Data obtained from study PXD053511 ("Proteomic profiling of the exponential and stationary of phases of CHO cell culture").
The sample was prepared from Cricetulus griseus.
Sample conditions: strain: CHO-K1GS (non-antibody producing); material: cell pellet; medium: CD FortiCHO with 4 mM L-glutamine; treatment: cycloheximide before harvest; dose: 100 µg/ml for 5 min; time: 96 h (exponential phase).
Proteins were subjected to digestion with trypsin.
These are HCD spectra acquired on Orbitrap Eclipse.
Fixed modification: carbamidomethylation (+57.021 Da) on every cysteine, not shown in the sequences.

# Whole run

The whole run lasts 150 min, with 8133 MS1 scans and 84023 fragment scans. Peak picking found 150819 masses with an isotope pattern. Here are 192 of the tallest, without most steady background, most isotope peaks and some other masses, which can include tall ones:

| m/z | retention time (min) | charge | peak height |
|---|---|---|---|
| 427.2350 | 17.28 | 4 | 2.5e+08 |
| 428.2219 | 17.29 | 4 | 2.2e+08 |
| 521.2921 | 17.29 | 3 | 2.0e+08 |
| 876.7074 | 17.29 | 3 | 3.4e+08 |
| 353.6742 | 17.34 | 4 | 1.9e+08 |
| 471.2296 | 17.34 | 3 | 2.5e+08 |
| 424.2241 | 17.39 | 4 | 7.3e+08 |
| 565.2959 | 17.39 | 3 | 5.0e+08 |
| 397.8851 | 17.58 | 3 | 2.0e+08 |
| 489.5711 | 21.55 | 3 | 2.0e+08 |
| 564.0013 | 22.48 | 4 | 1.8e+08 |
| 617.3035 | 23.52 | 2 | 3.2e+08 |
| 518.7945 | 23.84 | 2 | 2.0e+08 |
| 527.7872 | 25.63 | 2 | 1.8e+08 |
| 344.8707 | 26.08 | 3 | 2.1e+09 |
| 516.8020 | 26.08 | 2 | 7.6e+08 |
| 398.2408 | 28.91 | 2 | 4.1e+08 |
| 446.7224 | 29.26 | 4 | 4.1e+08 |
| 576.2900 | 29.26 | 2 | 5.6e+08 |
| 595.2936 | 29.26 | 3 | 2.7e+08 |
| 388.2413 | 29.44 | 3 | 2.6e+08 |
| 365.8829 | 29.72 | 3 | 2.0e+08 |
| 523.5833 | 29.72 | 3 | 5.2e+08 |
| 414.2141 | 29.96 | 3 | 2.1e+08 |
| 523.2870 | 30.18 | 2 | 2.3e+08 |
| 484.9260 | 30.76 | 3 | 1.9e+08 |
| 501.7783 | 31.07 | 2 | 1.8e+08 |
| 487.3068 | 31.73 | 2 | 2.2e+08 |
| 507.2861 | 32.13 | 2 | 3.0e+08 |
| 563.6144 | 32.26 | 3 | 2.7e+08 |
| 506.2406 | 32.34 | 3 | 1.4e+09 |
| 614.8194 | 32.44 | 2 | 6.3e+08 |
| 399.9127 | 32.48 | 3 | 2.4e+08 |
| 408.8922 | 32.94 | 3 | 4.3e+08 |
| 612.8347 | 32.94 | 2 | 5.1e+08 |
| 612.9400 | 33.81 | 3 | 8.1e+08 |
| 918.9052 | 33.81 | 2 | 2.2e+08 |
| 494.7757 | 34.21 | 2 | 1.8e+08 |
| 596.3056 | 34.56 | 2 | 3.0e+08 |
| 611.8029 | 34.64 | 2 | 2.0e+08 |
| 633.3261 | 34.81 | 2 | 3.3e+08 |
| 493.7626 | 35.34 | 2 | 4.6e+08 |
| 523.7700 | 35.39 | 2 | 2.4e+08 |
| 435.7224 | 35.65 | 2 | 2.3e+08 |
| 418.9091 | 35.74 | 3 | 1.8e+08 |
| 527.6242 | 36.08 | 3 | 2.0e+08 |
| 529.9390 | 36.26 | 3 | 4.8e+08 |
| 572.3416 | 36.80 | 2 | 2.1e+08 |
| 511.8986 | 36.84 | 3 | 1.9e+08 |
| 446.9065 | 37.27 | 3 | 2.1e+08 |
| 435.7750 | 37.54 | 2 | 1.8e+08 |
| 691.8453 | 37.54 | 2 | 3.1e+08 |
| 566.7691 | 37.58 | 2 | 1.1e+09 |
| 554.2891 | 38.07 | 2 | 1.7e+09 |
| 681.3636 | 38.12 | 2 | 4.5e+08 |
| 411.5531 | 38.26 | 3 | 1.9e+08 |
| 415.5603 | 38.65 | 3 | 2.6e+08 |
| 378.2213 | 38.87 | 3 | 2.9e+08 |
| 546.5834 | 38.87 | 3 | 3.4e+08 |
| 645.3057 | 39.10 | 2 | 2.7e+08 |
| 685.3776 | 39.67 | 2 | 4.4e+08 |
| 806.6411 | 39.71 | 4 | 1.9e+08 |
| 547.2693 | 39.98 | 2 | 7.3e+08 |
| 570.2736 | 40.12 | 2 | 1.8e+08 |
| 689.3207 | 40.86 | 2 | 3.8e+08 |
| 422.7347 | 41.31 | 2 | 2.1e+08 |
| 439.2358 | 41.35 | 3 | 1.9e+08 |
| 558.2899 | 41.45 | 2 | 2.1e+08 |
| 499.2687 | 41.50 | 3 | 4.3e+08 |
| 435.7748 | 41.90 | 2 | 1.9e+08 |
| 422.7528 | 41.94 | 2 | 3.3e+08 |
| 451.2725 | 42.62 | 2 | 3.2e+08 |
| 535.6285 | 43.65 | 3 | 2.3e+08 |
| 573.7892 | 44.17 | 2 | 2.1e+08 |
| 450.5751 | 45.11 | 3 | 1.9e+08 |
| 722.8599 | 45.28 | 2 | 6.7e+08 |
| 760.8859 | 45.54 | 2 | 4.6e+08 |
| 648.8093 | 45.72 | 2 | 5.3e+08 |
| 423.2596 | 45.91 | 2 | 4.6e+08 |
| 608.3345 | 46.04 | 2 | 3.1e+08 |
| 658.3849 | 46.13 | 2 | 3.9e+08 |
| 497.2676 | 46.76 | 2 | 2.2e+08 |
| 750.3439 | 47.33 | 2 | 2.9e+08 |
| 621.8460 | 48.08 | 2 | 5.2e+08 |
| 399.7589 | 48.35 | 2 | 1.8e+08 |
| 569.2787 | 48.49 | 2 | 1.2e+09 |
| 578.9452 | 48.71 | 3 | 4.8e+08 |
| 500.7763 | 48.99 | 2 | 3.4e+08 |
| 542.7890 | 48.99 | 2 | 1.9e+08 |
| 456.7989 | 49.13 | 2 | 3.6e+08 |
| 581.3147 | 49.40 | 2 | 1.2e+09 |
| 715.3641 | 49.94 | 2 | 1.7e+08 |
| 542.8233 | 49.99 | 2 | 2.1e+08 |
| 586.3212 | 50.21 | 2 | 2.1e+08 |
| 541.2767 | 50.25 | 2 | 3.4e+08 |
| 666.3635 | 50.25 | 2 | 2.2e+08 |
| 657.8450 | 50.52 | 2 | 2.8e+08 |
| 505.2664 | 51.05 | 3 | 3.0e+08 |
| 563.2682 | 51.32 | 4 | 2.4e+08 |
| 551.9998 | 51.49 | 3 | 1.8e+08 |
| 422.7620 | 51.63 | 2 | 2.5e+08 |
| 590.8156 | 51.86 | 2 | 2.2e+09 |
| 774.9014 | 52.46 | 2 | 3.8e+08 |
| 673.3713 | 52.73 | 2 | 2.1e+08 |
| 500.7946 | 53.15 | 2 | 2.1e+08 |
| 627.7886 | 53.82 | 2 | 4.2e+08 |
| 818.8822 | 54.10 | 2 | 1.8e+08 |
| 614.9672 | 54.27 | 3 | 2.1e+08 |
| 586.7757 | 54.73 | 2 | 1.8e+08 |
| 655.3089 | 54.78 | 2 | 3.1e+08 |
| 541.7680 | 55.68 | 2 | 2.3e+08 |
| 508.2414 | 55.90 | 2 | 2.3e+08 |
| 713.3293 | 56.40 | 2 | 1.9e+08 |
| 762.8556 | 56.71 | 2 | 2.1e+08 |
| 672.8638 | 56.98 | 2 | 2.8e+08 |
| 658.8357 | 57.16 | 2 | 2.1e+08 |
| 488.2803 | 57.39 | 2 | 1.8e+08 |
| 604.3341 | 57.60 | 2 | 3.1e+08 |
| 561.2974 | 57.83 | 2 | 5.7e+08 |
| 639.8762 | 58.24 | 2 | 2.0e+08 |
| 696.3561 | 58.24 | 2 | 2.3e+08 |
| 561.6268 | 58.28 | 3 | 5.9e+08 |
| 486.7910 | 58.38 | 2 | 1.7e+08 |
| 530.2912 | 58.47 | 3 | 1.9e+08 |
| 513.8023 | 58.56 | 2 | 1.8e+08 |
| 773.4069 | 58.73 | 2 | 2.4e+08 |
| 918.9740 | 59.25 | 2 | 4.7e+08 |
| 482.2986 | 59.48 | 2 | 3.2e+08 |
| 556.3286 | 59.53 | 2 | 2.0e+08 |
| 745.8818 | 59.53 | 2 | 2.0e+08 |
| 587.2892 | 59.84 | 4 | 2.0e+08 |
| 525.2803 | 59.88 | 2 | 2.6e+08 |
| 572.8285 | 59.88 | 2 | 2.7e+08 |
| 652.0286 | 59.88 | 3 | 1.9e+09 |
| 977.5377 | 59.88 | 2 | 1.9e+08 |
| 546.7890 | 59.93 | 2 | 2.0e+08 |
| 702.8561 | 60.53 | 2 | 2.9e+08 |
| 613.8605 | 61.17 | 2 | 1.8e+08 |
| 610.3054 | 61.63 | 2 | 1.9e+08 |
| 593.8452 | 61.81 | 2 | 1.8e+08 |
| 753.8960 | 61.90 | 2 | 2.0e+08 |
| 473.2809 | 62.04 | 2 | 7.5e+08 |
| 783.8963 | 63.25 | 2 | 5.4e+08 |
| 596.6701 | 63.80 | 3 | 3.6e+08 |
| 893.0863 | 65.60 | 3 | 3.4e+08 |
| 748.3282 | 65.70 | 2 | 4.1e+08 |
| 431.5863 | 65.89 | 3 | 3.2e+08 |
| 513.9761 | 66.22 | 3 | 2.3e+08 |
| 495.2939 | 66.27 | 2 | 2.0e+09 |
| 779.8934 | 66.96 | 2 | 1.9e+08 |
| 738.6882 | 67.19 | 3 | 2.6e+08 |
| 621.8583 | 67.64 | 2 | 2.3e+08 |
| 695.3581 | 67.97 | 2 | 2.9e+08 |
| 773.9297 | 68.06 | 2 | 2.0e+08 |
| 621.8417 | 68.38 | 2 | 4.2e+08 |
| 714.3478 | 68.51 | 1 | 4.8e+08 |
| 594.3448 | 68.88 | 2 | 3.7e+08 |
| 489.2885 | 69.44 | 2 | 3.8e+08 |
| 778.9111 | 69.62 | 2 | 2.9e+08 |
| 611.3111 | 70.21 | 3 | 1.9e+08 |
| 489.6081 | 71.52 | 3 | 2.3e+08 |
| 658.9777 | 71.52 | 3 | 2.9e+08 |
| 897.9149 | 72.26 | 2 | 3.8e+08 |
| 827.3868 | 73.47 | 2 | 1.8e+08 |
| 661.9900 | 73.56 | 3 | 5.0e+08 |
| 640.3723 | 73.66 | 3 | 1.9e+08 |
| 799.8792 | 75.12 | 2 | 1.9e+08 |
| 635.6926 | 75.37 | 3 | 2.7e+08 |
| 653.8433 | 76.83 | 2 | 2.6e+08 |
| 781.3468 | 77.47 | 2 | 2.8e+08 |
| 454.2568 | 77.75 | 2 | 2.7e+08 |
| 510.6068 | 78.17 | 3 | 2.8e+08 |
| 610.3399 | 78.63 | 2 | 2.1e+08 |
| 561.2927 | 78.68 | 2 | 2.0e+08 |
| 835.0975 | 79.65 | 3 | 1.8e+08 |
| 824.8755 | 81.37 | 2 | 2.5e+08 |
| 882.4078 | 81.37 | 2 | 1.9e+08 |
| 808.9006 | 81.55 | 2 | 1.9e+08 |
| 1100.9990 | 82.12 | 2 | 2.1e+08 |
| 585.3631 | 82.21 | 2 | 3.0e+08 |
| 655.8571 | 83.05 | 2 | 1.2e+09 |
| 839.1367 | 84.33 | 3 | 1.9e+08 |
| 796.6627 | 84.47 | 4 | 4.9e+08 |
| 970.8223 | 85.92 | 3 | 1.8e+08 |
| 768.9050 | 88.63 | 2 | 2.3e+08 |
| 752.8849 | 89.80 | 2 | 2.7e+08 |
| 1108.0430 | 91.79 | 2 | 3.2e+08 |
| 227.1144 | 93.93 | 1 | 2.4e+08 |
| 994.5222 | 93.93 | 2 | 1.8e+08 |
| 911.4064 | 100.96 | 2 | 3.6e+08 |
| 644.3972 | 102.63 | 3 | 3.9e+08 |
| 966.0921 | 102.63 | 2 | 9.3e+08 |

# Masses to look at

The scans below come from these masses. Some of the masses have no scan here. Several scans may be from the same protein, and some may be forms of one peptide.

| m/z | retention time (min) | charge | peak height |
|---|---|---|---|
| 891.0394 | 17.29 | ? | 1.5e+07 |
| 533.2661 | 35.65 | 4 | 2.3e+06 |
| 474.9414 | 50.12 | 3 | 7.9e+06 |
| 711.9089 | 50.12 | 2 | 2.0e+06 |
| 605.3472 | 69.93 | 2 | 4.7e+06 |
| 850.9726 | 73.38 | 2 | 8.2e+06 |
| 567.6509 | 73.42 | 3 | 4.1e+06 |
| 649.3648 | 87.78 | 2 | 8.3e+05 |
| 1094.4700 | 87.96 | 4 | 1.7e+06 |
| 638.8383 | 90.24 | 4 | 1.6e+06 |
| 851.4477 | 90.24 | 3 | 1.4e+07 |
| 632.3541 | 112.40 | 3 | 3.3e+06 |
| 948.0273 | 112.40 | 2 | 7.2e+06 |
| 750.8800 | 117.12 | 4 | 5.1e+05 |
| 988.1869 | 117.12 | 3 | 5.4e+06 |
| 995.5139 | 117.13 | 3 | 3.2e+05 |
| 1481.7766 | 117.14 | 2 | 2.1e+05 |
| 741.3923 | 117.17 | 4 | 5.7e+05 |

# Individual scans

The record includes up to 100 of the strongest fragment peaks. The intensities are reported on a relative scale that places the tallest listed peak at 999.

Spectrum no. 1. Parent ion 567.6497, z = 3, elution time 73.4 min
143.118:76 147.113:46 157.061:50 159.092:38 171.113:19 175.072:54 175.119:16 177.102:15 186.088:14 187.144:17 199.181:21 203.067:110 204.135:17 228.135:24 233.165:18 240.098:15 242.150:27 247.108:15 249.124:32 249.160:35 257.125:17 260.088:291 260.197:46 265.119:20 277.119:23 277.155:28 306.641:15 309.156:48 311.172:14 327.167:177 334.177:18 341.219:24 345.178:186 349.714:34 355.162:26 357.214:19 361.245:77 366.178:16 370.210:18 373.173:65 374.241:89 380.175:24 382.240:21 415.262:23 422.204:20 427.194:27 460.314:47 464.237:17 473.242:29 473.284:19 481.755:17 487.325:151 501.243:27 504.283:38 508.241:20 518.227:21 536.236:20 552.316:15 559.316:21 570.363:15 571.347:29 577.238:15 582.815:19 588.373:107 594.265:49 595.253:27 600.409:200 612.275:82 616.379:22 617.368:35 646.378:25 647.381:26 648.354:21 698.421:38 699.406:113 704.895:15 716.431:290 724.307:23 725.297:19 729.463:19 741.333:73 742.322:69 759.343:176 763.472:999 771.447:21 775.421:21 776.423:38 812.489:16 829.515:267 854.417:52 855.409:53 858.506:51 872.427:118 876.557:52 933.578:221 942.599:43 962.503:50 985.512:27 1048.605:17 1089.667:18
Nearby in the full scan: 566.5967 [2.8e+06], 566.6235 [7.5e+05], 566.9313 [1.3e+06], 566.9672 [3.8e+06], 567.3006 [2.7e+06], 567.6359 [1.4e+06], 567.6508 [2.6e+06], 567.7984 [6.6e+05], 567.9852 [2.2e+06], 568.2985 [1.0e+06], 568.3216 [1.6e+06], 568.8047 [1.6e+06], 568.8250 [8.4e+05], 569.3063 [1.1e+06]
Peaks accounted for: 147.113 -> y1; 260.197 -> y2; 361.245 -> y3; 460.314 -> y4; 588.373 -> y5; 716.431 -> y6; 829.515 -> y7; 415.262 -> y7^2; 942.599 -> y8; 1089.667 -> y9; 427.194 -> b5; 612.275 -> b7; 759.343 -> b8; 872.427 -> b9; 985.512 -> b10; 570.363 -> y5-18; 571.347 -> y5-17; 698.421 -> y6-18; 699.406 -> y6-17; 349.714 -> y6-18^2; 812.489 -> y7-17; 594.265 -> b7-18; 595.253 -> b7-17; 741.333 -> b8-18; 742.322 -> b8-17; 854.417 -> b9-18; 855.409 -> b9-17; 370.210 -> int. IQQ
Assignment: GPSGQGQFLIQQVTLK
Confidence: 0.99
Probable second peptide in the scan: SDGIYIINLK, 2+, precursor 568.32. Ions: 203.067 -> b2; 260.088 -> b3; 373.173 -> b4; 374.241 -> y3; 487.325 -> y4; 536.236 -> b5; 600.409 -> y5; 763.472 -> y6; 876.557 -> y7; 933.578 -> y8; 1048.605 -> y9

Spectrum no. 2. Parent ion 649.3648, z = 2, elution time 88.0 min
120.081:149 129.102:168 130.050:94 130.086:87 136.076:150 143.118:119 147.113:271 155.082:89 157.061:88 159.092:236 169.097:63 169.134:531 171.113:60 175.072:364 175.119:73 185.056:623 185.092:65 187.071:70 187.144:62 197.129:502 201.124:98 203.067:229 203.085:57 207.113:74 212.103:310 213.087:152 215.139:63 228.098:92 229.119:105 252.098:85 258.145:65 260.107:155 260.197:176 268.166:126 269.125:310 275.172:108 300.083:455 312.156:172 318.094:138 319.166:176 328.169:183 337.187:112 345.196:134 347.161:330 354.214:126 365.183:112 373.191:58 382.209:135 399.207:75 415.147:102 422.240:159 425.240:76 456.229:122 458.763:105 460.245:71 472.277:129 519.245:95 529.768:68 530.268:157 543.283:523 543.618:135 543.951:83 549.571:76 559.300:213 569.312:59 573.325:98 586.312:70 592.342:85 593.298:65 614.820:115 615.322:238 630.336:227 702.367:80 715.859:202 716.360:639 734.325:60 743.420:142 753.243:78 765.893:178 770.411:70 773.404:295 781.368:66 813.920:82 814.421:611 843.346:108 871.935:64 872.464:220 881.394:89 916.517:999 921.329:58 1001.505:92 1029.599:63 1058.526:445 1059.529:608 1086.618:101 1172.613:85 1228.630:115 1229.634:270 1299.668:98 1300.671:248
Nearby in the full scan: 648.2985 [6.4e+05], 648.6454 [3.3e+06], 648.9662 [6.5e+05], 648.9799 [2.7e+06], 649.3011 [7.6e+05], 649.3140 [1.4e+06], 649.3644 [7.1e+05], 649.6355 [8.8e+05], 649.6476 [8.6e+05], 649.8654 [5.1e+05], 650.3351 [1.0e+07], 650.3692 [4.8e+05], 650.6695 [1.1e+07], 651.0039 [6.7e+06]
Peaks accounted for: 147.113 -> y1; 593.298 -> y5; 916.517 -> y8; 458.763 -> y8^2; 1029.599 -> y9; 1086.618 -> y10; 212.103 -> b2; 269.125 -> b3; 382.209 -> b4; 592.342 -> b6; 129.102 -> y1-18; 130.086 -> y1-17; 252.098 -> b3-17; 365.183 -> b4-17; 354.214 -> a4
Assignment: NPGLPLLTDMVK
Confidence: 0.99

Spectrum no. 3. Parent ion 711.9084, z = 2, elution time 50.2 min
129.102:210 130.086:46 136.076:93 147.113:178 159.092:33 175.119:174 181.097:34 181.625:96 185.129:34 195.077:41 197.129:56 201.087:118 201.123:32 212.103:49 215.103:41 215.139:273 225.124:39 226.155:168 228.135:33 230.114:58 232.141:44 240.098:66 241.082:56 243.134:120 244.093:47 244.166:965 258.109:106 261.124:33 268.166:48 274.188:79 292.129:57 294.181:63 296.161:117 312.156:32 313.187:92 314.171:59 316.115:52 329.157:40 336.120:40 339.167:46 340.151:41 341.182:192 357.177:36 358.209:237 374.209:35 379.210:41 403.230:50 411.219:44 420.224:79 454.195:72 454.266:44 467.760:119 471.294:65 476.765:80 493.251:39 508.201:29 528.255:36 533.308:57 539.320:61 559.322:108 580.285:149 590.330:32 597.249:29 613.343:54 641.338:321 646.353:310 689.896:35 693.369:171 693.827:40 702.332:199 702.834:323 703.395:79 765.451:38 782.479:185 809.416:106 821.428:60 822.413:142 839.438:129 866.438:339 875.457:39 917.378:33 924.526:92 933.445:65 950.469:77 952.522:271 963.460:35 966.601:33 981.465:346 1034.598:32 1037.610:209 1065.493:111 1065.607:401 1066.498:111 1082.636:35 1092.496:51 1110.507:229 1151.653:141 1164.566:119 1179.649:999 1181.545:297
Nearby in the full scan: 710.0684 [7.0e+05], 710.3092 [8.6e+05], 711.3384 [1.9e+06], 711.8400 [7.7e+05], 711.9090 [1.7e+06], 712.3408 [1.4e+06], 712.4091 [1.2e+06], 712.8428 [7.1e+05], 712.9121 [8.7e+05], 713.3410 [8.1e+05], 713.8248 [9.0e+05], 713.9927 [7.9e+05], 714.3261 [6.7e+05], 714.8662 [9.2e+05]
Peaks accounted for: 147.113 -> y1; 244.166 -> y2; 358.209 -> y3; 471.294 -> y4; 782.479 -> y7; 966.601 -> y9; 329.157 -> b3; 528.255 -> b5; 641.338 -> b6; 839.438 -> b8; 420.224 -> b8^2; 952.522 -> b9; 476.765 -> b9^2; 1065.607 -> b10; 533.308 -> b10^2; 1179.649 -> b11; 590.330 -> b11^2; 129.102 -> y1-18; 130.086 -> y1-17; 226.155 -> y2-18; 341.182 -> y3-17; 454.266 -> y4-17; 765.451 -> y7-17; 539.320 -> y10-17^2; 821.428 -> b8-18; 822.413 -> b8-17; 411.219 -> b8-18^2; 467.760 -> b9-18^2; 613.343 -> a6; 924.526 -> a9; 1037.610 -> a10; 1151.653 -> a11; 703.395 -> parent-17^2; 185.129 -> int. AL; 197.129 -> int. TL-18; 212.103 -> int. NP; 215.139 -> int. TL; 228.135 -> int. LN; 244.093 -> int. DQ; 313.187 -> int. QAL
Assignment: GRDQALPTLLNPK
Confidence: 0.99
Probable second peptide in the scan: ELAEDGYSGVEVR, 2+, precursor 712.34. Ions: 175.119 -> y1; 243.134 -> b2; 274.188 -> y2; 314.171 -> b3; 403.230 -> y3; 559.322 -> y5; 646.353 -> y6; 809.416 -> y7; 866.438 -> y8; 981.465 -> y9; 1110.507 -> y10; 1181.545 -> y11

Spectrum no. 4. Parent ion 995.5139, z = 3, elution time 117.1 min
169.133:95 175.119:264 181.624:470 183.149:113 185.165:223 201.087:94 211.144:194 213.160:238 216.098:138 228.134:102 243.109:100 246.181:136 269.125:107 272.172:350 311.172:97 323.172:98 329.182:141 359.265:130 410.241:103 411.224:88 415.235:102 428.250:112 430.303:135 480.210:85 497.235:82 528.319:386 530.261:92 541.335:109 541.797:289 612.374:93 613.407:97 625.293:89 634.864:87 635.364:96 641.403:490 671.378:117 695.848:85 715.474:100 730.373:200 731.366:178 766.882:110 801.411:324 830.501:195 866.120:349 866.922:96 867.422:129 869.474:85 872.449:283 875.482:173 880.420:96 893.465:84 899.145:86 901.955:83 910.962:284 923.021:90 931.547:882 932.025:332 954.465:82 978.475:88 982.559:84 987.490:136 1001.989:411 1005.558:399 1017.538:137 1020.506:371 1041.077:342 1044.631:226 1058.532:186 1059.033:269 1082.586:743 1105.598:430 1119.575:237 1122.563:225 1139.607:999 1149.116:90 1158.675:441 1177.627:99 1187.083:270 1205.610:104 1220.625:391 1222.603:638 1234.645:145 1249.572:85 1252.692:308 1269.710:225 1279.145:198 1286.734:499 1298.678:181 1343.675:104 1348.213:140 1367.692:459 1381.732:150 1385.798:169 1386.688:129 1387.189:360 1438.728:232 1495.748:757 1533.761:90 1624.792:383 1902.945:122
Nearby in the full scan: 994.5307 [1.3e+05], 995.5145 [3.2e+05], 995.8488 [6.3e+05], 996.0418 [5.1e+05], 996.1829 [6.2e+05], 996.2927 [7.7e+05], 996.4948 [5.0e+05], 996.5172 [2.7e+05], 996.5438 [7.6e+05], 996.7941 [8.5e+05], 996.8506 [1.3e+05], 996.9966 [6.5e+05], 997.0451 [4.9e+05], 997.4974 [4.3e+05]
Peaks accounted for: 175.119 -> y1; 272.172 -> y2; 530.261 -> y4; 730.373 -> y6; 801.411 -> y7; 872.449 -> y8; 1082.586 -> y10; 541.797 -> y10^2; 1139.607 -> y11; 1252.692 -> y12; 1381.732 -> y13; 1001.989 -> y20^2; 1058.532 -> y21^2; 1122.563 -> y22^2; 1187.083 -> y23^2; 1222.603 -> y24^2; 1279.145 -> y25^2; 1386.688 -> y27^2; 213.160 -> b2; 428.250 -> b4; 541.335 -> b5; 612.374 -> b6; 869.474 -> b8; 982.559 -> b9; 1902.945 -> b19; 410.241 -> b4-18; 411.224 -> b4-17; 185.165 -> a2; 311.172 -> int. LSQ-18; 329.182 -> int. LSQ; 1059.033 -> y21^2 M+1; 1387.189 -> y27^2 M+1
Assignment: VLSQLAEQLGEAEAAAELGPLAASLEEPR plus a sodium ion in place of a proton (+21.982 Da), site not determined
Confidence: 0.90

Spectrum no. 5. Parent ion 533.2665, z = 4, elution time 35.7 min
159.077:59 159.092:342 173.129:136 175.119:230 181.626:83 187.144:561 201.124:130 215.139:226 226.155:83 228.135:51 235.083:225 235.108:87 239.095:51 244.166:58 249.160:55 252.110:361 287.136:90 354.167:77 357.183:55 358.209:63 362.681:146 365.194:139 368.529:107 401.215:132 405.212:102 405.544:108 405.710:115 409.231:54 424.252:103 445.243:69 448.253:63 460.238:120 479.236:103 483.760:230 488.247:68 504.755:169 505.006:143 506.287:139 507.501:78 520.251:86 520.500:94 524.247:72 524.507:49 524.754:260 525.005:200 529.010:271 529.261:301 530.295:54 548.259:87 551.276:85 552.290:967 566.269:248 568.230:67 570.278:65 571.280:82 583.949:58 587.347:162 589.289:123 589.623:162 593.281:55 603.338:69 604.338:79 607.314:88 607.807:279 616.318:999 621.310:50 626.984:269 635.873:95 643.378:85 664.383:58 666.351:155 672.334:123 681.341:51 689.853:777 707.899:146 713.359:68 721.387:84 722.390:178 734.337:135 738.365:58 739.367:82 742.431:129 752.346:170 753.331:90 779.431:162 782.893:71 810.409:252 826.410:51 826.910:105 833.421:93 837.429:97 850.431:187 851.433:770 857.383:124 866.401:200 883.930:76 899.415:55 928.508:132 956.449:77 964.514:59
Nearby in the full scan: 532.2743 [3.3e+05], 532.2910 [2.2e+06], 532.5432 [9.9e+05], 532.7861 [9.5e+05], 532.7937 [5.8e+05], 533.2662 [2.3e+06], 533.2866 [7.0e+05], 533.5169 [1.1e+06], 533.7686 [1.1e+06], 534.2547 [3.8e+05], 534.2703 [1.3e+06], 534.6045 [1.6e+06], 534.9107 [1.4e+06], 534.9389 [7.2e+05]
Peaks accounted for: 175.119 -> y1; 401.215 -> y3; 488.247 -> y4; 713.359 -> y7; 357.183 -> y7^2; 810.409 -> y8; 405.710 -> y8^2; 483.760 -> y9^2; 552.290 -> y10^2; 368.529 -> y10^3; 616.318 -> y11^2; 689.853 -> y12^2; 460.238 -> y12^3; 782.893 -> y13^2; 826.410 -> y14^2; 551.276 -> y14^3; 589.289 -> y15^3; 626.984 -> y16^3; 504.755 -> y17^4; 252.110 -> b2; 365.194 -> b3; 479.236 -> b4; 566.269 -> b5; 752.346 -> b6; 899.415 -> b7; 287.136 -> y2-17; 607.314 -> y11-18^2; 607.807 -> y11-17^2; 681.341 -> y12-17^2; 235.083 -> b2-17; 548.259 -> b5-18; 734.337 -> b6-18; 529.010 -> parent-17^4; 159.077 -> int. AS; 228.135 -> int. LN; 159.092 -> imm W; 505.006 -> y17^4 M+1; 529.261 -> parent-17^4 M+1; 589.623 -> y15^3 M+1
Assignment: NHLNSWFQHRPPGASPER
Confidence: 0.99
Probable second peptide in the scan: LPETEPAPATPKPPPPPPHR, 4+, precursor 532.29. Ions: 409.231 -> y3; 506.287 -> y4; 570.278 -> b5; 603.338 -> y5; 738.365 -> b7

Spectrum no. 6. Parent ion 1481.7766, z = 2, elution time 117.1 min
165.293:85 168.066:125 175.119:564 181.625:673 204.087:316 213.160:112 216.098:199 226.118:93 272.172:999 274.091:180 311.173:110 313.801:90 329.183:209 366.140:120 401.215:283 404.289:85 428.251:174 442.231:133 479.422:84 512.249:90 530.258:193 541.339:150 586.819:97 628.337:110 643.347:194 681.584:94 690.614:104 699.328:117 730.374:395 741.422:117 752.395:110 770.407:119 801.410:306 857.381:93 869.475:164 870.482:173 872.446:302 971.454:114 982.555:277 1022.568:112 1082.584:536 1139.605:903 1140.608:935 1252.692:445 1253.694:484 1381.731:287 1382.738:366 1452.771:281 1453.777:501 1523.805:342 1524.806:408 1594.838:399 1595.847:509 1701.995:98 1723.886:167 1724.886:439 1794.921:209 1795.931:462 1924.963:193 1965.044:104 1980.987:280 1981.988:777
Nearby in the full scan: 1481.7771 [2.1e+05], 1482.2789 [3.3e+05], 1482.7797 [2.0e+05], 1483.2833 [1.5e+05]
Compared with scan 4, the neutral mass is about 21.98 Da lighter. Recurring here: that scan's y4, y6, y7, y8, y10, y11, y12 and y13.
Peaks accounted for: 175.119 -> y1; 272.172 -> y2; 401.215 -> y3; 530.258 -> y4; 643.347 -> y5; 730.374 -> y6; 801.410 -> y7; 872.446 -> y8; 1082.584 -> y10; 1139.605 -> y11; 1252.692 -> y12; 1381.731 -> y13; 1452.771 -> y14; 1523.805 -> y15; 1594.838 -> y16; 1723.886 -> y17; 1794.921 -> y18; 1980.987 -> y20; 213.160 -> b2; 428.251 -> b4; 541.339 -> b5; 869.475 -> b8; 982.555 -> b9; 512.249 -> y4-18; 216.098 -> int. SQ; 311.173 -> int. LSQ-18; 329.183 -> int. LSQ; 442.231 -> int. QLAE; 870.482 -> b8 M+1; 1140.608 -> y11 M+1; 1253.694 -> y12 M+1; 1382.738 -> y13 M+1; 1524.806 -> y15 M+1; 1595.847 -> y16 M+1
Assignment: VLSQLAEQLGEAEAAAELGPLAASLEEPR
Confidence: 0.99

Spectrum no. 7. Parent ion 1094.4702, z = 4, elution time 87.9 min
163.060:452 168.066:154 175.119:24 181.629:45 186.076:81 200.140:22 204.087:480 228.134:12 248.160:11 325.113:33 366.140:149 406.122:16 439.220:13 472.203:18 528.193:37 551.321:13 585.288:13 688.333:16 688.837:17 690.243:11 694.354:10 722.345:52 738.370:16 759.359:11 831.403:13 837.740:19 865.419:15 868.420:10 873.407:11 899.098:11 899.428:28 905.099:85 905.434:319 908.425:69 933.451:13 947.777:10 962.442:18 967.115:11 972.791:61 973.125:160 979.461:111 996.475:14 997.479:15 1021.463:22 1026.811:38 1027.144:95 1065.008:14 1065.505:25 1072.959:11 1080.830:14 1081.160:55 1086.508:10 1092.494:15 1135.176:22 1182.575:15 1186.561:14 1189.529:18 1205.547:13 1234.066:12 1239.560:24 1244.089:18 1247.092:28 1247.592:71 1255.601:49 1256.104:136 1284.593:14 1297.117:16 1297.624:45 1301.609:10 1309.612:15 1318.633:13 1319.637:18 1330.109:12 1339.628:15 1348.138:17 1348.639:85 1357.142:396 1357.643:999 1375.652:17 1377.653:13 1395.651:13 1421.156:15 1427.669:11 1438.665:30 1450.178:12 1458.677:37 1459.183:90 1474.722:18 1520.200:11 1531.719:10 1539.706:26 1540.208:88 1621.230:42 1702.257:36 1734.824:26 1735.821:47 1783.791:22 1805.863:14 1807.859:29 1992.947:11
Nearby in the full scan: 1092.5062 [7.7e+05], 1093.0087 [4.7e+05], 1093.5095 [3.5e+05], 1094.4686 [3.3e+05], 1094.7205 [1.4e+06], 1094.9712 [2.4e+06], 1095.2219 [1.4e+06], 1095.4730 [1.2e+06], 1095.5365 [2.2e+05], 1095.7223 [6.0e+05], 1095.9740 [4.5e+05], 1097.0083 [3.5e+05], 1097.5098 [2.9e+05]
Peaks accounted for: 248.160 -> y2; 228.134 -> b2; 472.203 -> b4; 585.288 -> b5; 722.345 -> b6; 908.425 -> b7; 979.461 -> b8; 1205.547 -> b10; 1318.633 -> b11; 1375.652 -> b12; 688.333 -> b12^2; 1474.722 -> b13; 1807.859 -> b16; 962.442 -> b8-17; 1301.609 -> b11-17; 1357.643 -> b12-18; 997.479 -> b18-18^2; 200.140 -> a2; 694.354 -> a6; 168.066 -> oxonium HexNAc-2H2O; 186.076 -> oxonium HexNAc-H2O; 204.087 -> oxonium HexNAc; 366.140 -> oxonium HexHexNAc; 528.193 -> oxonium Hex2HexNAc; 905.099 -> Y1^3; 972.791 -> Y2^3; 1026.811 -> Y3^3; 1080.830 -> Y4^3; 1255.601 -> Y0^2; 1357.142 -> Y1^2; 1458.677 -> Y2^2; 1539.706 -> Y3^2; 688.837 -> b12^2 M+1; 973.125 -> Y2^3 M+1; 1027.144 -> Y3^3 M+1; 1256.104 -> Y0^2 M+1; 1319.637 -> b11 M+1; 1459.183 -> Y2^2 M+1; 1540.208 -> Y3^2 M+1
Assignment: NLDELHWAPELGVFADFGN(HexNAc2Hex9)HTK
Confidence: 0.90

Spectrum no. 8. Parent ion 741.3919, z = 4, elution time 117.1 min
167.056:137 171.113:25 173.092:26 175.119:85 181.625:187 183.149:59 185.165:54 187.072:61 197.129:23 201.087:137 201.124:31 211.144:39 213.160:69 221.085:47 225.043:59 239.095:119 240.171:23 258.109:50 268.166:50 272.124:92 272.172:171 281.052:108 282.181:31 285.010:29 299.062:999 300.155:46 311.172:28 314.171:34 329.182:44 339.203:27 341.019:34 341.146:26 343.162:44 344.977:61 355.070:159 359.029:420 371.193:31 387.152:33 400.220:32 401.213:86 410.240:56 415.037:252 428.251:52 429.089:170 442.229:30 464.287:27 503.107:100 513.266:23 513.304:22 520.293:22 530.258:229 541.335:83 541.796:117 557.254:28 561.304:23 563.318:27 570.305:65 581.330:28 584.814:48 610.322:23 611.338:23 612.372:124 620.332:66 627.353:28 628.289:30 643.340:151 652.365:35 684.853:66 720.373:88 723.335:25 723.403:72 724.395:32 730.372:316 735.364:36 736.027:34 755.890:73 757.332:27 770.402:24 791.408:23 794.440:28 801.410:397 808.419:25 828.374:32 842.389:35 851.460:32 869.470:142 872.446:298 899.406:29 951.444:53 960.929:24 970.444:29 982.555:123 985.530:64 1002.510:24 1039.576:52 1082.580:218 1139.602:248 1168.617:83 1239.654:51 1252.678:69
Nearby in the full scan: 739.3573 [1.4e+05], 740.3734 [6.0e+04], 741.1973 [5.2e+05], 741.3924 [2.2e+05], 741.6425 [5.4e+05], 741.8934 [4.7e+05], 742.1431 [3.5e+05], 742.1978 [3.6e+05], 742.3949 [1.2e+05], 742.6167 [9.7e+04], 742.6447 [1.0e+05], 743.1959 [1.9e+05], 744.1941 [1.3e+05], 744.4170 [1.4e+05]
The same neutral mass as scan 6, at another charge and at about the same time. The peaks in common include scan 6's y4, y5, y6, y7, y8, y10, y11 and y12.
Peaks accounted for: 175.119 -> y1; 272.172 -> y2; 401.213 -> y3; 530.258 -> y4; 643.340 -> y5; 730.372 -> y6; 801.410 -> y7; 872.446 -> y8; 985.530 -> y9; 1082.580 -> y10; 541.796 -> y10^2; 1139.602 -> y11; 570.305 -> y11^2; 1252.678 -> y12; 213.160 -> b2; 428.251 -> b4; 541.335 -> b5; 612.372 -> b6; 869.470 -> b8; 982.555 -> b9; 1039.576 -> b10; 1168.617 -> b11; 1239.654 -> b12; 561.304 -> y11-18^2; 282.181 -> b3-18; 410.240 -> b4-18; 723.403 -> b7-18; 851.460 -> b8-18; 185.165 -> a2; 171.113 -> int. LG; 173.092 -> int. AE-28; 183.149 -> int. PL-28; 187.072 -> int. GE; 201.087 -> int. AE; 201.124 -> int. LS; 211.144 -> int. PL; 258.109 -> int. EQ; 268.166 -> int. LGP; 272.124 -> int. AEA; 300.155 -> int. LGE; 311.172 -> int. LSQ-18; 314.171 -> int. LAE; 329.182 -> int. LSQ; 339.203 -> int. GPLA; 343.162 -> int. AEAA; 371.193 -> int. EQL; 387.152 -> int. GEAE; 400.220 -> int. SQLA; 442.229 -> int. QLAE
Assignment: VLSQLAEQLGEAEAAAELGPLAASLEEPR
Confidence: 0.99

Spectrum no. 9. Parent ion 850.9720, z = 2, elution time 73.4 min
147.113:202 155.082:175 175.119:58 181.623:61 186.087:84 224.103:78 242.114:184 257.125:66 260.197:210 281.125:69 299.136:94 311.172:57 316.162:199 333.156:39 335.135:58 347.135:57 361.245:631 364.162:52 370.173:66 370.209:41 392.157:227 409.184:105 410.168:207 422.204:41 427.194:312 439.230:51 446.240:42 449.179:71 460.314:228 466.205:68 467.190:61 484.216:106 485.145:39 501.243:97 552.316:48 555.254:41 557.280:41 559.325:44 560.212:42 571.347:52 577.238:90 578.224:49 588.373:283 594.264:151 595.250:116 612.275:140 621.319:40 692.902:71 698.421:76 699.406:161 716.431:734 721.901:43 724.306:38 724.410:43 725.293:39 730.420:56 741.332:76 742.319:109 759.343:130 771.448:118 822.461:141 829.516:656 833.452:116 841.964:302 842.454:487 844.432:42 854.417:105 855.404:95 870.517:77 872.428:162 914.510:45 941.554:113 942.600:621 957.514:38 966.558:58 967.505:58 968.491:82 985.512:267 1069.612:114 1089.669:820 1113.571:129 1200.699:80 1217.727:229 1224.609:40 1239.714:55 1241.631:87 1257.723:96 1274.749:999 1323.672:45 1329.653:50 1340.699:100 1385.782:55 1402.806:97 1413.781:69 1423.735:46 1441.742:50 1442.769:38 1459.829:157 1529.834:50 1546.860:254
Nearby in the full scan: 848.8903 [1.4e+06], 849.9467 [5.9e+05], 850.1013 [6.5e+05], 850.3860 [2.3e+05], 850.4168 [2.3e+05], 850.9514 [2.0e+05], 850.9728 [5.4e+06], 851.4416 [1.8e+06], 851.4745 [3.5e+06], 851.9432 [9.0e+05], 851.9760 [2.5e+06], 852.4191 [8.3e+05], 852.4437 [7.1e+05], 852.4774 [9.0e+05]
Same neutral mass as scan 1, in a different charge state and at about the same time. Shared peaks include scan 1's y2, y3, y4, y5, y6, y7, y8 and y9.
Peaks accounted for: 147.113 -> y1; 260.197 -> y2; 361.245 -> y3; 460.314 -> y4; 588.373 -> y5; 716.431 -> y6; 829.516 -> y7; 942.600 -> y8; 1089.669 -> y9; 1217.727 -> y10; 1274.749 -> y11; 1402.806 -> y12; 1459.829 -> y13; 730.420 -> y13^2; 1546.860 -> y14; 822.461 -> y15^2; 155.082 -> b2; 242.114 -> b3; 299.136 -> b4; 427.194 -> b5; 484.216 -> b6; 612.275 -> b7; 759.343 -> b8; 872.428 -> b9; 985.512 -> b10; 1113.571 -> b11; 1241.631 -> b12; 1340.699 -> b13; 1441.742 -> b14; 571.347 -> y5-17; 698.421 -> y6-18; 699.406 -> y6-17; 1200.699 -> y10-17; 1257.723 -> y11-17; 1385.782 -> y12-17; 692.902 -> y12-18^2; 721.901 -> y13-17^2; 1529.834 -> y14-17; 224.103 -> b3-18; 281.125 -> b4-18; 409.184 -> b5-18; 410.168 -> b5-17; 466.205 -> b6-18; 467.190 -> b6-17; 594.264 -> b7-18; 595.250 -> b7-17; 741.332 -> b8-18; 742.319 -> b8-17; 854.417 -> b9-18; 855.404 -> b9-17; 967.505 -> b10-18; 968.491 -> b10-17; 1224.609 -> b12-17; 1323.672 -> b13-17; 1423.735 -> b14-18; 844.432 -> a9; 957.514 -> a10; 841.964 -> parent-18^2; 842.454 -> parent-17^2; 186.087 -> int. GQ; 257.125 -> int. QQ; 333.156 -> int. GQF; 370.173 -> int. PSGQ; 370.209 -> int. IQQ; 446.240 -> int. GQFL; 555.254 -> int. PSGQGQ
Assignment: GPSGQGQFLIQQVTLK
Confidence: 0.99
Probable second peptide in the scan: QCSSGLQAVANIAGGIR, 2+, precursor 851.44. Ions: 175.119 -> y1; 771.448 -> y8; 870.517 -> y9; 941.554 -> y10; 1069.612 -> y11; 1239.714 -> y13; 1413.781 -> y15

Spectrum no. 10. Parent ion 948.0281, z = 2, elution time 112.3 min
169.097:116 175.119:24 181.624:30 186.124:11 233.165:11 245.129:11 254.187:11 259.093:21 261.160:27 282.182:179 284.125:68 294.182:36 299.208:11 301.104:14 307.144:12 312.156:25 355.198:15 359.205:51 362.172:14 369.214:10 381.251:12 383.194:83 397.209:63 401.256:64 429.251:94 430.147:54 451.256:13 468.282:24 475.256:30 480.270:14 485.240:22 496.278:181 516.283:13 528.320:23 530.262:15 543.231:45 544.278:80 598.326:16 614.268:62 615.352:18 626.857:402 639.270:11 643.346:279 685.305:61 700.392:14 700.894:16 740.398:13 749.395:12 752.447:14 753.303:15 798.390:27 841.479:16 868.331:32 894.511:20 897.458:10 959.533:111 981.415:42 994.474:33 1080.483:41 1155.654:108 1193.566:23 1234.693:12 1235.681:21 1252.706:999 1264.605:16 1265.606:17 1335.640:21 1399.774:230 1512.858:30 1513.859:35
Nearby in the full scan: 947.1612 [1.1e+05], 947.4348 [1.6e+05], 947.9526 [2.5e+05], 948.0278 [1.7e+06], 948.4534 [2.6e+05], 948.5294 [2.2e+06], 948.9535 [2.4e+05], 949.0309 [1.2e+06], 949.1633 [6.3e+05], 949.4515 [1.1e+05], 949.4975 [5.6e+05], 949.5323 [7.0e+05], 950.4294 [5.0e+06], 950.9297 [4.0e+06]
Peaks accounted for: 175.119 -> y1; 359.205 -> y3; 749.395 -> y7; 959.533 -> y9; 480.270 -> y9^2; 1155.654 -> y11; 1252.706 -> y12; 626.857 -> y12^2; 1399.774 -> y13; 700.392 -> y13^2; 1512.858 -> y14; 312.156 -> b3; 383.194 -> b4; 496.278 -> b5; 643.346 -> b6; 740.398 -> b7; 1234.693 -> y12-18; 1235.681 -> y12-17; 355.198 -> a4; 468.282 -> a5; 615.352 -> a6; 169.097 -> int. PA; 233.165 -> int. LF-28; 245.129 -> int. FP; 261.160 -> int. LF; 282.182 -> int. PAL; 284.125 -> int. DPA; 294.182 -> int. PPV; 397.209 -> int. DPAL; 429.251 -> int. PALF; 700.894 -> y13^2 M+1; 1513.859 -> y14 M+1
Assignment: VDPALFPPVPLFSGVPSR
Confidence: 0.99

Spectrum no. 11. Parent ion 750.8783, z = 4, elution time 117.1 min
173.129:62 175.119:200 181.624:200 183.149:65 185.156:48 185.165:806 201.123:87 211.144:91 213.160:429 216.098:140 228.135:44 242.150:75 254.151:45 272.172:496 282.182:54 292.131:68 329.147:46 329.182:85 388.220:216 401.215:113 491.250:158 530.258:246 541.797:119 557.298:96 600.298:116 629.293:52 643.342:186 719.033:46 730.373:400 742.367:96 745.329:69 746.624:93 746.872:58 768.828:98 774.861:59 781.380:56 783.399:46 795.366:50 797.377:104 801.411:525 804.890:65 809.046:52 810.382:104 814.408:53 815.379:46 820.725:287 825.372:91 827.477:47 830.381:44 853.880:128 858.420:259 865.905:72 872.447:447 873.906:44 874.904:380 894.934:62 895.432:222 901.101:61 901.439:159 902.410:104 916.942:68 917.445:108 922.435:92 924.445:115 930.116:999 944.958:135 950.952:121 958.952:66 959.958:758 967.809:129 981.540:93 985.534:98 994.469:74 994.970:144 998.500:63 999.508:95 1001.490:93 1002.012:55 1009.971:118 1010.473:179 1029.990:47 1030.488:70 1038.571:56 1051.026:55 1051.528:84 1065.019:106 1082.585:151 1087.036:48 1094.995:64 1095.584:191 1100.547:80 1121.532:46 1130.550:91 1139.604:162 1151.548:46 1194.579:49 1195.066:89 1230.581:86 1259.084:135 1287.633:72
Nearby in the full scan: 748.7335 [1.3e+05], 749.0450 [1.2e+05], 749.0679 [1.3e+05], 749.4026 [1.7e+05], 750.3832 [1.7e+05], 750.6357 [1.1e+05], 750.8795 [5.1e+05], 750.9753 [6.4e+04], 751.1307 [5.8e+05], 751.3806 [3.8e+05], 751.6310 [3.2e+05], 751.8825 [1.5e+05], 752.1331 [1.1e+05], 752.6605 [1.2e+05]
Compared with scan 6, this peptide measures about 37.95 Da heavier. Recurring here: that scan's y3, y4, y5, y6, y7, y8, y10 and y11.
Peaks accounted for: 175.119 -> y1; 272.172 -> y2; 401.215 -> y3; 530.258 -> y4; 643.342 -> y5; 730.373 -> y6; 801.411 -> y7; 872.447 -> y8; 985.534 -> y9; 1082.585 -> y10; 541.797 -> y10^2; 1139.604 -> y11; 916.942 -> y18^2; 1009.971 -> y20^2; 1130.550 -> y22^2; 1195.066 -> y23^2; 1230.581 -> y24^2; 213.160 -> b2; 783.399 -> y7-18; 1121.532 -> y22-18^2; 282.182 -> b3-18; 185.165 -> a2; 746.624 -> parent-17^4; 329.147 -> int. AEQ; 329.182 -> int. LSQ; 746.872 -> parent-17^4 M+1; 917.445 -> y18^2 M+1; 1010.473 -> y20^2 M+1
Assignment: VLSQLAEQLGEAEAAAELGPLAASLEEPR + a calcium ion in place of two protons (+37.947 Da) (site open)
Confidence: 0.90

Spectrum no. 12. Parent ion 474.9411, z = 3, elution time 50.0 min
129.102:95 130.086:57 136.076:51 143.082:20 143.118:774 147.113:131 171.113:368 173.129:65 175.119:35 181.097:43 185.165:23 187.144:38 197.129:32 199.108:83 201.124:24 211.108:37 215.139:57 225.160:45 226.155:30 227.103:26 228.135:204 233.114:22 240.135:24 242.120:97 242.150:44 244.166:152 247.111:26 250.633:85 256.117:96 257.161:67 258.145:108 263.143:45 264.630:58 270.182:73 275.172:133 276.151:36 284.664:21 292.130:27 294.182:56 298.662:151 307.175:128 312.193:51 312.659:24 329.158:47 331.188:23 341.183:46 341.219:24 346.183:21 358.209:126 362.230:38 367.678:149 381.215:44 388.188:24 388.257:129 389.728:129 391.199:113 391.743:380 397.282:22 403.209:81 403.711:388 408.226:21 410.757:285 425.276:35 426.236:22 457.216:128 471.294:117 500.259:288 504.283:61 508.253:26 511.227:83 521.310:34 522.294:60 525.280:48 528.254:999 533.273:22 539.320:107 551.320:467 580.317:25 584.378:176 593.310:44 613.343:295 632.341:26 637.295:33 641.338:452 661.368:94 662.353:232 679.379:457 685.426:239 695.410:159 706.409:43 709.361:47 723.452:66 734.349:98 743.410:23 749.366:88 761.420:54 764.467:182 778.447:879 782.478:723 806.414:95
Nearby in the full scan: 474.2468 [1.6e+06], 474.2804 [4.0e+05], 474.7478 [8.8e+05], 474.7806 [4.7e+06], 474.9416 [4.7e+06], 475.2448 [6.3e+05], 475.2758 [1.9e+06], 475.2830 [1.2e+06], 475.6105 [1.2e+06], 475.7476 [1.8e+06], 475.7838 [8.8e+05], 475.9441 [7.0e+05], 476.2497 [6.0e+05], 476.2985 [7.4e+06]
The same neutral mass as scan 3, in a different charge state and at about the same time. Shared peaks include that scan's b3, b5, b6, y1, y2, y3, y4 and y7.
Peaks accounted for: 147.113 -> y1; 244.166 -> y2; 358.209 -> y3; 471.294 -> y4; 584.378 -> y5; 685.426 -> y6; 782.478 -> y7; 391.743 -> y7^2; 329.158 -> b3; 457.216 -> b4; 528.254 -> b5; 264.630 -> b5^2; 641.338 -> b6; 129.102 -> y1-18; 130.086 -> y1-17; 226.155 -> y2-18; 341.183 -> y3-17; 764.467 -> y7-18; 539.320 -> y10-17^2; 511.227 -> b5-17; 256.117 -> b5-17^2; 312.659 -> b6-17^2; 500.259 -> a5; 613.343 -> a6; 294.182 -> int. LPT-18; 312.193 -> int. LPT; 341.219 -> int. LLN; 425.276 -> int. LPTL
Assignment: GRDQALPTLLNPK
Confidence: 0.99

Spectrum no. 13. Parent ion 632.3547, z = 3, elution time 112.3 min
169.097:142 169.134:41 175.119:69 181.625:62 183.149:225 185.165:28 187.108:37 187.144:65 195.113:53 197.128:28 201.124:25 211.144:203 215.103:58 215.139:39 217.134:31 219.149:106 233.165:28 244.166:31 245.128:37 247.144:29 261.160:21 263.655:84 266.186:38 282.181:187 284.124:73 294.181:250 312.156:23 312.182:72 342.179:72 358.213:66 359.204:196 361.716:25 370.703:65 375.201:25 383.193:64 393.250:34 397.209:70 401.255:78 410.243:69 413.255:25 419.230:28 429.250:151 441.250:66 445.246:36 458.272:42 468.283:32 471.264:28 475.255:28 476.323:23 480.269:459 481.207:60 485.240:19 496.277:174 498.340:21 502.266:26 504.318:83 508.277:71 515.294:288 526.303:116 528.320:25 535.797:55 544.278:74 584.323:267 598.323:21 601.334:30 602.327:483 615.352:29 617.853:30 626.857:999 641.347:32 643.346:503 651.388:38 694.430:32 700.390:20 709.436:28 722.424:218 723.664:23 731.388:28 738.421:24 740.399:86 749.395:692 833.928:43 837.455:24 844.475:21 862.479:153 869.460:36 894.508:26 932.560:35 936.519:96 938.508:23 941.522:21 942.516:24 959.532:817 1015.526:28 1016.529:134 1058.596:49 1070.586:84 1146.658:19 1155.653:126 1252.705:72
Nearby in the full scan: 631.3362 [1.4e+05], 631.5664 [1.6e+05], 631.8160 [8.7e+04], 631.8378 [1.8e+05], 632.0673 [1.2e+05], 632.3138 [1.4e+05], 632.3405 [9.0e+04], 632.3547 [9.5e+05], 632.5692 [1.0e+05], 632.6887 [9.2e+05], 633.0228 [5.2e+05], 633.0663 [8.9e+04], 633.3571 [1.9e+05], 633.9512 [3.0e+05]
Same neutral mass as scan 10, at another charge and at about the same time. The peaks in common include that scan's y3, y7, y9, y9^2, y11, y12, y12^2 and y13^2.
Peaks accounted for: 175.119 -> y1; 359.204 -> y3; 458.272 -> y4; 515.294 -> y5; 602.327 -> y6; 749.395 -> y7; 375.201 -> y7^2; 862.479 -> y8; 959.532 -> y9; 480.269 -> y9^2; 1058.596 -> y10; 1155.653 -> y11; 1252.705 -> y12; 626.857 -> y12^2; 700.390 -> y13^2; 215.103 -> b2; 312.156 -> b3; 383.193 -> b4; 496.277 -> b5; 643.346 -> b6; 740.399 -> b7; 837.455 -> b8; 936.519 -> b9; 1146.658 -> b11; 342.179 -> y3-17; 441.250 -> y4-17; 731.388 -> y7-18; 844.475 -> y8-18; 941.522 -> y9-18; 471.264 -> y9-18^2; 617.853 -> y12-18^2; 187.108 -> a2; 468.283 -> a5; 615.352 -> a6; 169.097 -> int. PA; 169.134 -> int. PV-28; 183.149 -> int. PL-28; 195.113 -> int. PP; 197.128 -> int. PV; 211.144 -> int. PL; 217.134 -> int. FP-28; 233.165 -> int. LF-28; 245.128 -> int. FP; 261.160 -> int. LF; 282.181 -> int. PAL; 284.124 -> int. DPA; 294.181 -> int. PPV; 358.213 -> int. LFP; 397.209 -> int. DPAL; 429.250 -> int. PALF; 445.246 -> int. PLFS; 502.266 -> int. PLFSG; 504.318 -> int. PPVPL; 526.303 -> int. PALFP; 601.334 -> int. PLFSGV; 651.388 -> int. PPVPLF
Assignment: VDPALFPPVPLFSGVPSR
Confidence: 0.99

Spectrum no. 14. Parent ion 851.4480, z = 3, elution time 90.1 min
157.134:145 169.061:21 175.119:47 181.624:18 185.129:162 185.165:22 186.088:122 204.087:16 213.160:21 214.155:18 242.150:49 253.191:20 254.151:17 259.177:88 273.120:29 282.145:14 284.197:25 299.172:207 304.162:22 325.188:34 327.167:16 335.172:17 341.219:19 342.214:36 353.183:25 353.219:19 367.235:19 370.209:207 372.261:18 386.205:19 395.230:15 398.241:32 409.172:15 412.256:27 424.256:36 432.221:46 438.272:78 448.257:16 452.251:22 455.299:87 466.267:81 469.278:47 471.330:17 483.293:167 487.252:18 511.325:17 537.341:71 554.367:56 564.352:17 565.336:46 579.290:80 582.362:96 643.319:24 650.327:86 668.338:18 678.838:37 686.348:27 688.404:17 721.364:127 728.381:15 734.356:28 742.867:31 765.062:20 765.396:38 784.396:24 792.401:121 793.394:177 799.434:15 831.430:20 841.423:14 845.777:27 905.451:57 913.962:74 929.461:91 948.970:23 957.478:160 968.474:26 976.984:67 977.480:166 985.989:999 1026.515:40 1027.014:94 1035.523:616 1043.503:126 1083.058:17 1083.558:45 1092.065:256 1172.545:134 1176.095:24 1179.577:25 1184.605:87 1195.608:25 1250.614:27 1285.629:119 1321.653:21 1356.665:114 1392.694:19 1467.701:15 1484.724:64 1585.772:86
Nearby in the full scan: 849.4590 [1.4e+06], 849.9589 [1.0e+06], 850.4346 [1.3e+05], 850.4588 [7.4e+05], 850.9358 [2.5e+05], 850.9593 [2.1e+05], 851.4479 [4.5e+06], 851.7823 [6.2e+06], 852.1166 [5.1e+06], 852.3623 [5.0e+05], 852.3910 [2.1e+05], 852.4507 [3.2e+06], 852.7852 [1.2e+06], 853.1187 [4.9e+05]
Peaks accounted for: 175.119 -> y1; 304.162 -> y2; 432.221 -> y3; 579.290 -> y4; 650.327 -> y5; 721.364 -> y6; 792.401 -> y7; 929.461 -> y8; 1043.503 -> y9; 1172.545 -> y10; 1285.629 -> y11; 643.319 -> y11^2; 1356.665 -> y12; 678.838 -> y12^2; 1484.724 -> y13; 742.867 -> y13^2; 1585.772 -> y14; 793.394 -> y14^2; 913.962 -> y16^2; 957.478 -> y17^2; 985.989 -> y18^2; 1035.523 -> y19^2; 1092.065 -> y20^2; 1184.605 -> y22^2; 185.129 -> b2; 242.150 -> b3; 370.209 -> b4; 483.293 -> b5; 582.362 -> b6; 1467.701 -> y13-17; 734.356 -> y13-17^2; 841.423 -> y15-17^2; 905.451 -> y16-17^2; 948.970 -> y17-17^2; 976.984 -> y18-18^2; 977.480 -> y18-17^2; 1026.515 -> y19-18^2; 1027.014 -> y19-17^2; 1083.058 -> y20-18^2; 1083.558 -> y20-17^2; 1176.095 -> y22-17^2; 353.183 -> b4-17; 466.267 -> b5-17; 564.352 -> b6-18; 565.336 -> b6-17; 157.134 -> a2; 214.155 -> a3; 342.214 -> a4; 455.299 -> a5; 554.367 -> a6; 845.777 -> parent-17^3; 185.165 -> int. LV-28; 186.088 -> int. GQ; 213.160 -> int. LV; 273.120 -> int. GSQ; 299.172 -> int. LGQ; 341.219 -> int. QLV; 386.205 -> int. GSQL; 398.241 -> int. GQLV; 412.256 -> int. LGQL
Assignment: ALGQLVGSQLTQALENHAAAFQER
Confidence: 0.99

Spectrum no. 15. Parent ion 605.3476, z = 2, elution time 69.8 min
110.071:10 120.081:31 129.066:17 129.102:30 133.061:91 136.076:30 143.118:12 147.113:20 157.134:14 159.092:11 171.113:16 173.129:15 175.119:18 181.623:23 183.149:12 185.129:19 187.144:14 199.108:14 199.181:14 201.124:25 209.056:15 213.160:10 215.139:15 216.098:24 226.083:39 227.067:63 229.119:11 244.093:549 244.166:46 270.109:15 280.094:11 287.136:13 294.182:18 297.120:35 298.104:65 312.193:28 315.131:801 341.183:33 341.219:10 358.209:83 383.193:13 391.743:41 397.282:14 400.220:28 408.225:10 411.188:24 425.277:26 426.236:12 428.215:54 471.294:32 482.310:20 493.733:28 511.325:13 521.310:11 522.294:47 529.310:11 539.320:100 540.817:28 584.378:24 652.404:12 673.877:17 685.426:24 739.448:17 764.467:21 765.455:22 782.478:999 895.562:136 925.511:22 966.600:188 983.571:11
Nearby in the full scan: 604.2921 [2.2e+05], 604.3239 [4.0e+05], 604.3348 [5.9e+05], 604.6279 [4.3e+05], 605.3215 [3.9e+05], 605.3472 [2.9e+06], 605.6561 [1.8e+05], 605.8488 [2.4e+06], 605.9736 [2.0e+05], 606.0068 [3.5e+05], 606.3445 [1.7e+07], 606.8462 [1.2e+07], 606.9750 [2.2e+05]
Compared with scan 12, this peptide measures about 213.12 Da lighter. Recurring here: that scan's y1, y2, y3, y4, y5, y6, y7 and y7^2. Moved by the same mass: scan 12's b4 to 244.093 (b2 here), b5 to 315.131 (b3 here), b6 to 428.215 (b4 here).
Peaks accounted for: 147.113 -> y1; 244.166 -> y2; 358.209 -> y3; 471.294 -> y4; 584.378 -> y5; 685.426 -> y6; 782.478 -> y7; 391.743 -> y7^2; 895.562 -> y8; 966.600 -> y9; 244.093 -> b2; 315.131 -> b3; 428.215 -> b4; 129.102 -> y1-18; 341.183 -> y3-17; 764.467 -> y7-18; 765.455 -> y7-17; 539.320 -> y10-17^2; 226.083 -> b2-18; 227.067 -> b2-17; 297.120 -> b3-18; 298.104 -> b3-17; 411.188 -> b4-17; 216.098 -> a2; 287.136 -> a3; 400.220 -> a4; 157.134 -> int. AL-28; 171.113 -> int. PT-28; 185.129 -> int. AL; 187.144 -> int. TL-28; 199.108 -> int. PT; 215.139 -> int. TL; 294.182 -> int. LPT-18; 312.193 -> int. LPT; 341.219 -> int. LLN; 425.277 -> int. LPTL
Assignment: DQALPTLLNPK
Confidence: 0.99

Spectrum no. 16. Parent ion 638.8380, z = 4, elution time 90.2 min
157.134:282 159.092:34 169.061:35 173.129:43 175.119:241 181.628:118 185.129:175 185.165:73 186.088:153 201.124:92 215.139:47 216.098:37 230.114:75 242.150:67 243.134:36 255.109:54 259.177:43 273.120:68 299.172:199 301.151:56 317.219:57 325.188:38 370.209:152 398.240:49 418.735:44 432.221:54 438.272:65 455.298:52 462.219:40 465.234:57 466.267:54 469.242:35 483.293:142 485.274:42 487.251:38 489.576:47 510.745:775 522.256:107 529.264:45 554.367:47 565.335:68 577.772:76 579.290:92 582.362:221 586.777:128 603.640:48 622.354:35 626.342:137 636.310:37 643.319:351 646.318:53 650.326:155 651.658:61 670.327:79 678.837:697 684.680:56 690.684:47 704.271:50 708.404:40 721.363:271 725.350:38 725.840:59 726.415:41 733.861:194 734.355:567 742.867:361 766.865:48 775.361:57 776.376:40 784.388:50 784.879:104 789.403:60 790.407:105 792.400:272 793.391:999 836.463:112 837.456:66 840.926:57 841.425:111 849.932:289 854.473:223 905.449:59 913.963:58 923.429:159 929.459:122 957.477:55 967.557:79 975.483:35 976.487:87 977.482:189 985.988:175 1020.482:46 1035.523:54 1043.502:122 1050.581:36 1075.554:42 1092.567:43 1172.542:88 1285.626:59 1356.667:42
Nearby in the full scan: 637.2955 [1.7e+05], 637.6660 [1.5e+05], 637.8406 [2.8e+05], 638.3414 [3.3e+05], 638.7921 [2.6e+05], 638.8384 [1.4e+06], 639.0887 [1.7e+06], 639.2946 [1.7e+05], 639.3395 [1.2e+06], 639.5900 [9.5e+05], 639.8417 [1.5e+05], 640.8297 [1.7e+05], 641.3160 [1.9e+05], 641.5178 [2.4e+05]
Same neutral mass as scan 14, in a different charge state and at about the same time. Shared peaks include scan 14's y12, y12^2, y13^2, y14^2, y16^2, y17^2, y18^2 and y19^2.
Peaks accounted for: 175.119 -> y1; 432.221 -> y3; 579.290 -> y4; 650.326 -> y5; 721.363 -> y6; 792.400 -> y7; 929.459 -> y8; 465.234 -> y8^2; 1043.502 -> y9; 522.256 -> y9^2; 1172.542 -> y10; 586.777 -> y10^2; 1285.626 -> y11; 643.319 -> y11^2; 1356.667 -> y12; 678.837 -> y12^2; 742.867 -> y13^2; 793.391 -> y14^2; 529.264 -> y14^3; 849.932 -> y15^2; 913.963 -> y16^2; 957.477 -> y17^2; 985.988 -> y18^2; 1035.523 -> y19^2; 690.684 -> y19^3; 185.129 -> b2; 242.150 -> b3; 370.209 -> b4; 483.293 -> b5; 582.362 -> b6; 726.415 -> b8; 854.473 -> b9; 967.557 -> b10; 577.772 -> y10-18^2; 670.327 -> y12-17^2; 733.861 -> y13-18^2; 734.355 -> y13-17^2; 784.388 -> y14-18^2; 784.879 -> y14-17^2; 840.926 -> y15-18^2; 841.425 -> y15-17^2; 905.449 -> y16-17^2; 977.482 -> y18-17^2; 466.267 -> b5-17; 565.335 -> b6-17; 622.354 -> b7-17; 708.404 -> b8-18; 836.463 -> b9-18; 157.134 -> a2; 455.298 -> a5; 554.367 -> a6; 186.088 -> int. GQ; 215.139 -> int. LT; 216.098 -> int. SQ; 230.114 -> int. TQ; 243.134 -> int. LE; 255.109 -> int. GSQ-18; 273.120 -> int. GSQ; 299.172 -> int. LGQ; 301.151 -> int. TQA; 398.240 -> int. GQLV
Assignment: ALGQLVGSQLTQALENHAAAFQER
Confidence: 0.99

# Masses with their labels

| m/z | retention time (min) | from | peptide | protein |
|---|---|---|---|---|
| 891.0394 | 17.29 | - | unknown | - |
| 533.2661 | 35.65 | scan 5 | NHLNSWFQHRPPGASPER | Mogs |
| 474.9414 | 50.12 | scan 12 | GRDQALPTLLNPK | Mogs |
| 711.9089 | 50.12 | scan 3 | GRDQALPTLLNPK | Mogs |
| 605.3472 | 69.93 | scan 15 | DQALPTLLNPK | Mogs |
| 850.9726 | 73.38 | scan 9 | GPSGQGQFLIQQVTLK | Mogs |
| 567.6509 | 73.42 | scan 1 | GPSGQGQFLIQQVTLK | Mogs |
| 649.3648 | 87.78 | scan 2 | NPGLPLLTDMVK | Mogs |
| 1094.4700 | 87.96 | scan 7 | NLDELHWAPELGVFADFGN(HexNAc2Hex9)HTK | Mogs |
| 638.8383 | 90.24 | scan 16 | ALGQLVGSQLTQALENHAAAFQER | Mogs |
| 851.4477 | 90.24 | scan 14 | ALGQLVGSQLTQALENHAAAFQER | Mogs |
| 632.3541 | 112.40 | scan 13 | VDPALFPPVPLFSGVPSR | Mogs |
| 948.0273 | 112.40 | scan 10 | VDPALFPPVPLFSGVPSR | Mogs |
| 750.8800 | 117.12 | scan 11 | VLSQLAEQLGEAEAAAELGPLAASLEEPR and a calcium ion in place of two protons (+37.947 Da), position not fixed by the fragments | Mogs |
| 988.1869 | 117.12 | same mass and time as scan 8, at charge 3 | VLSQLAEQLGEAEAAAELGPLAASLEEPR | Mogs |
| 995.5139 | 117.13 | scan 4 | VLSQLAEQLGEAEAAAELGPLAASLEEPR with a sodium ion in place of a proton (+21.982 Da) (unlocalised) | Mogs |
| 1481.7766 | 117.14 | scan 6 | VLSQLAEQLGEAEAAAELGPLAASLEEPR | Mogs |
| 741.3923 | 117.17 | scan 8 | VLSQLAEQLGEAEAAAELGPLAASLEEPR | Mogs |

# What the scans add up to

- Scans 1, 2, 3, 4, 5, 6, 7, 8, 9, 10, 11, 12, 13, 14, 15 and 16: 9 peptides of Mannosyl-oligosaccharide glucosidase (Mogs, A0A9J7K0I4). These scans cover residues 266-295, 309-324, 345-368, 421-438, 561-573 and 607-657 of its 834 residues.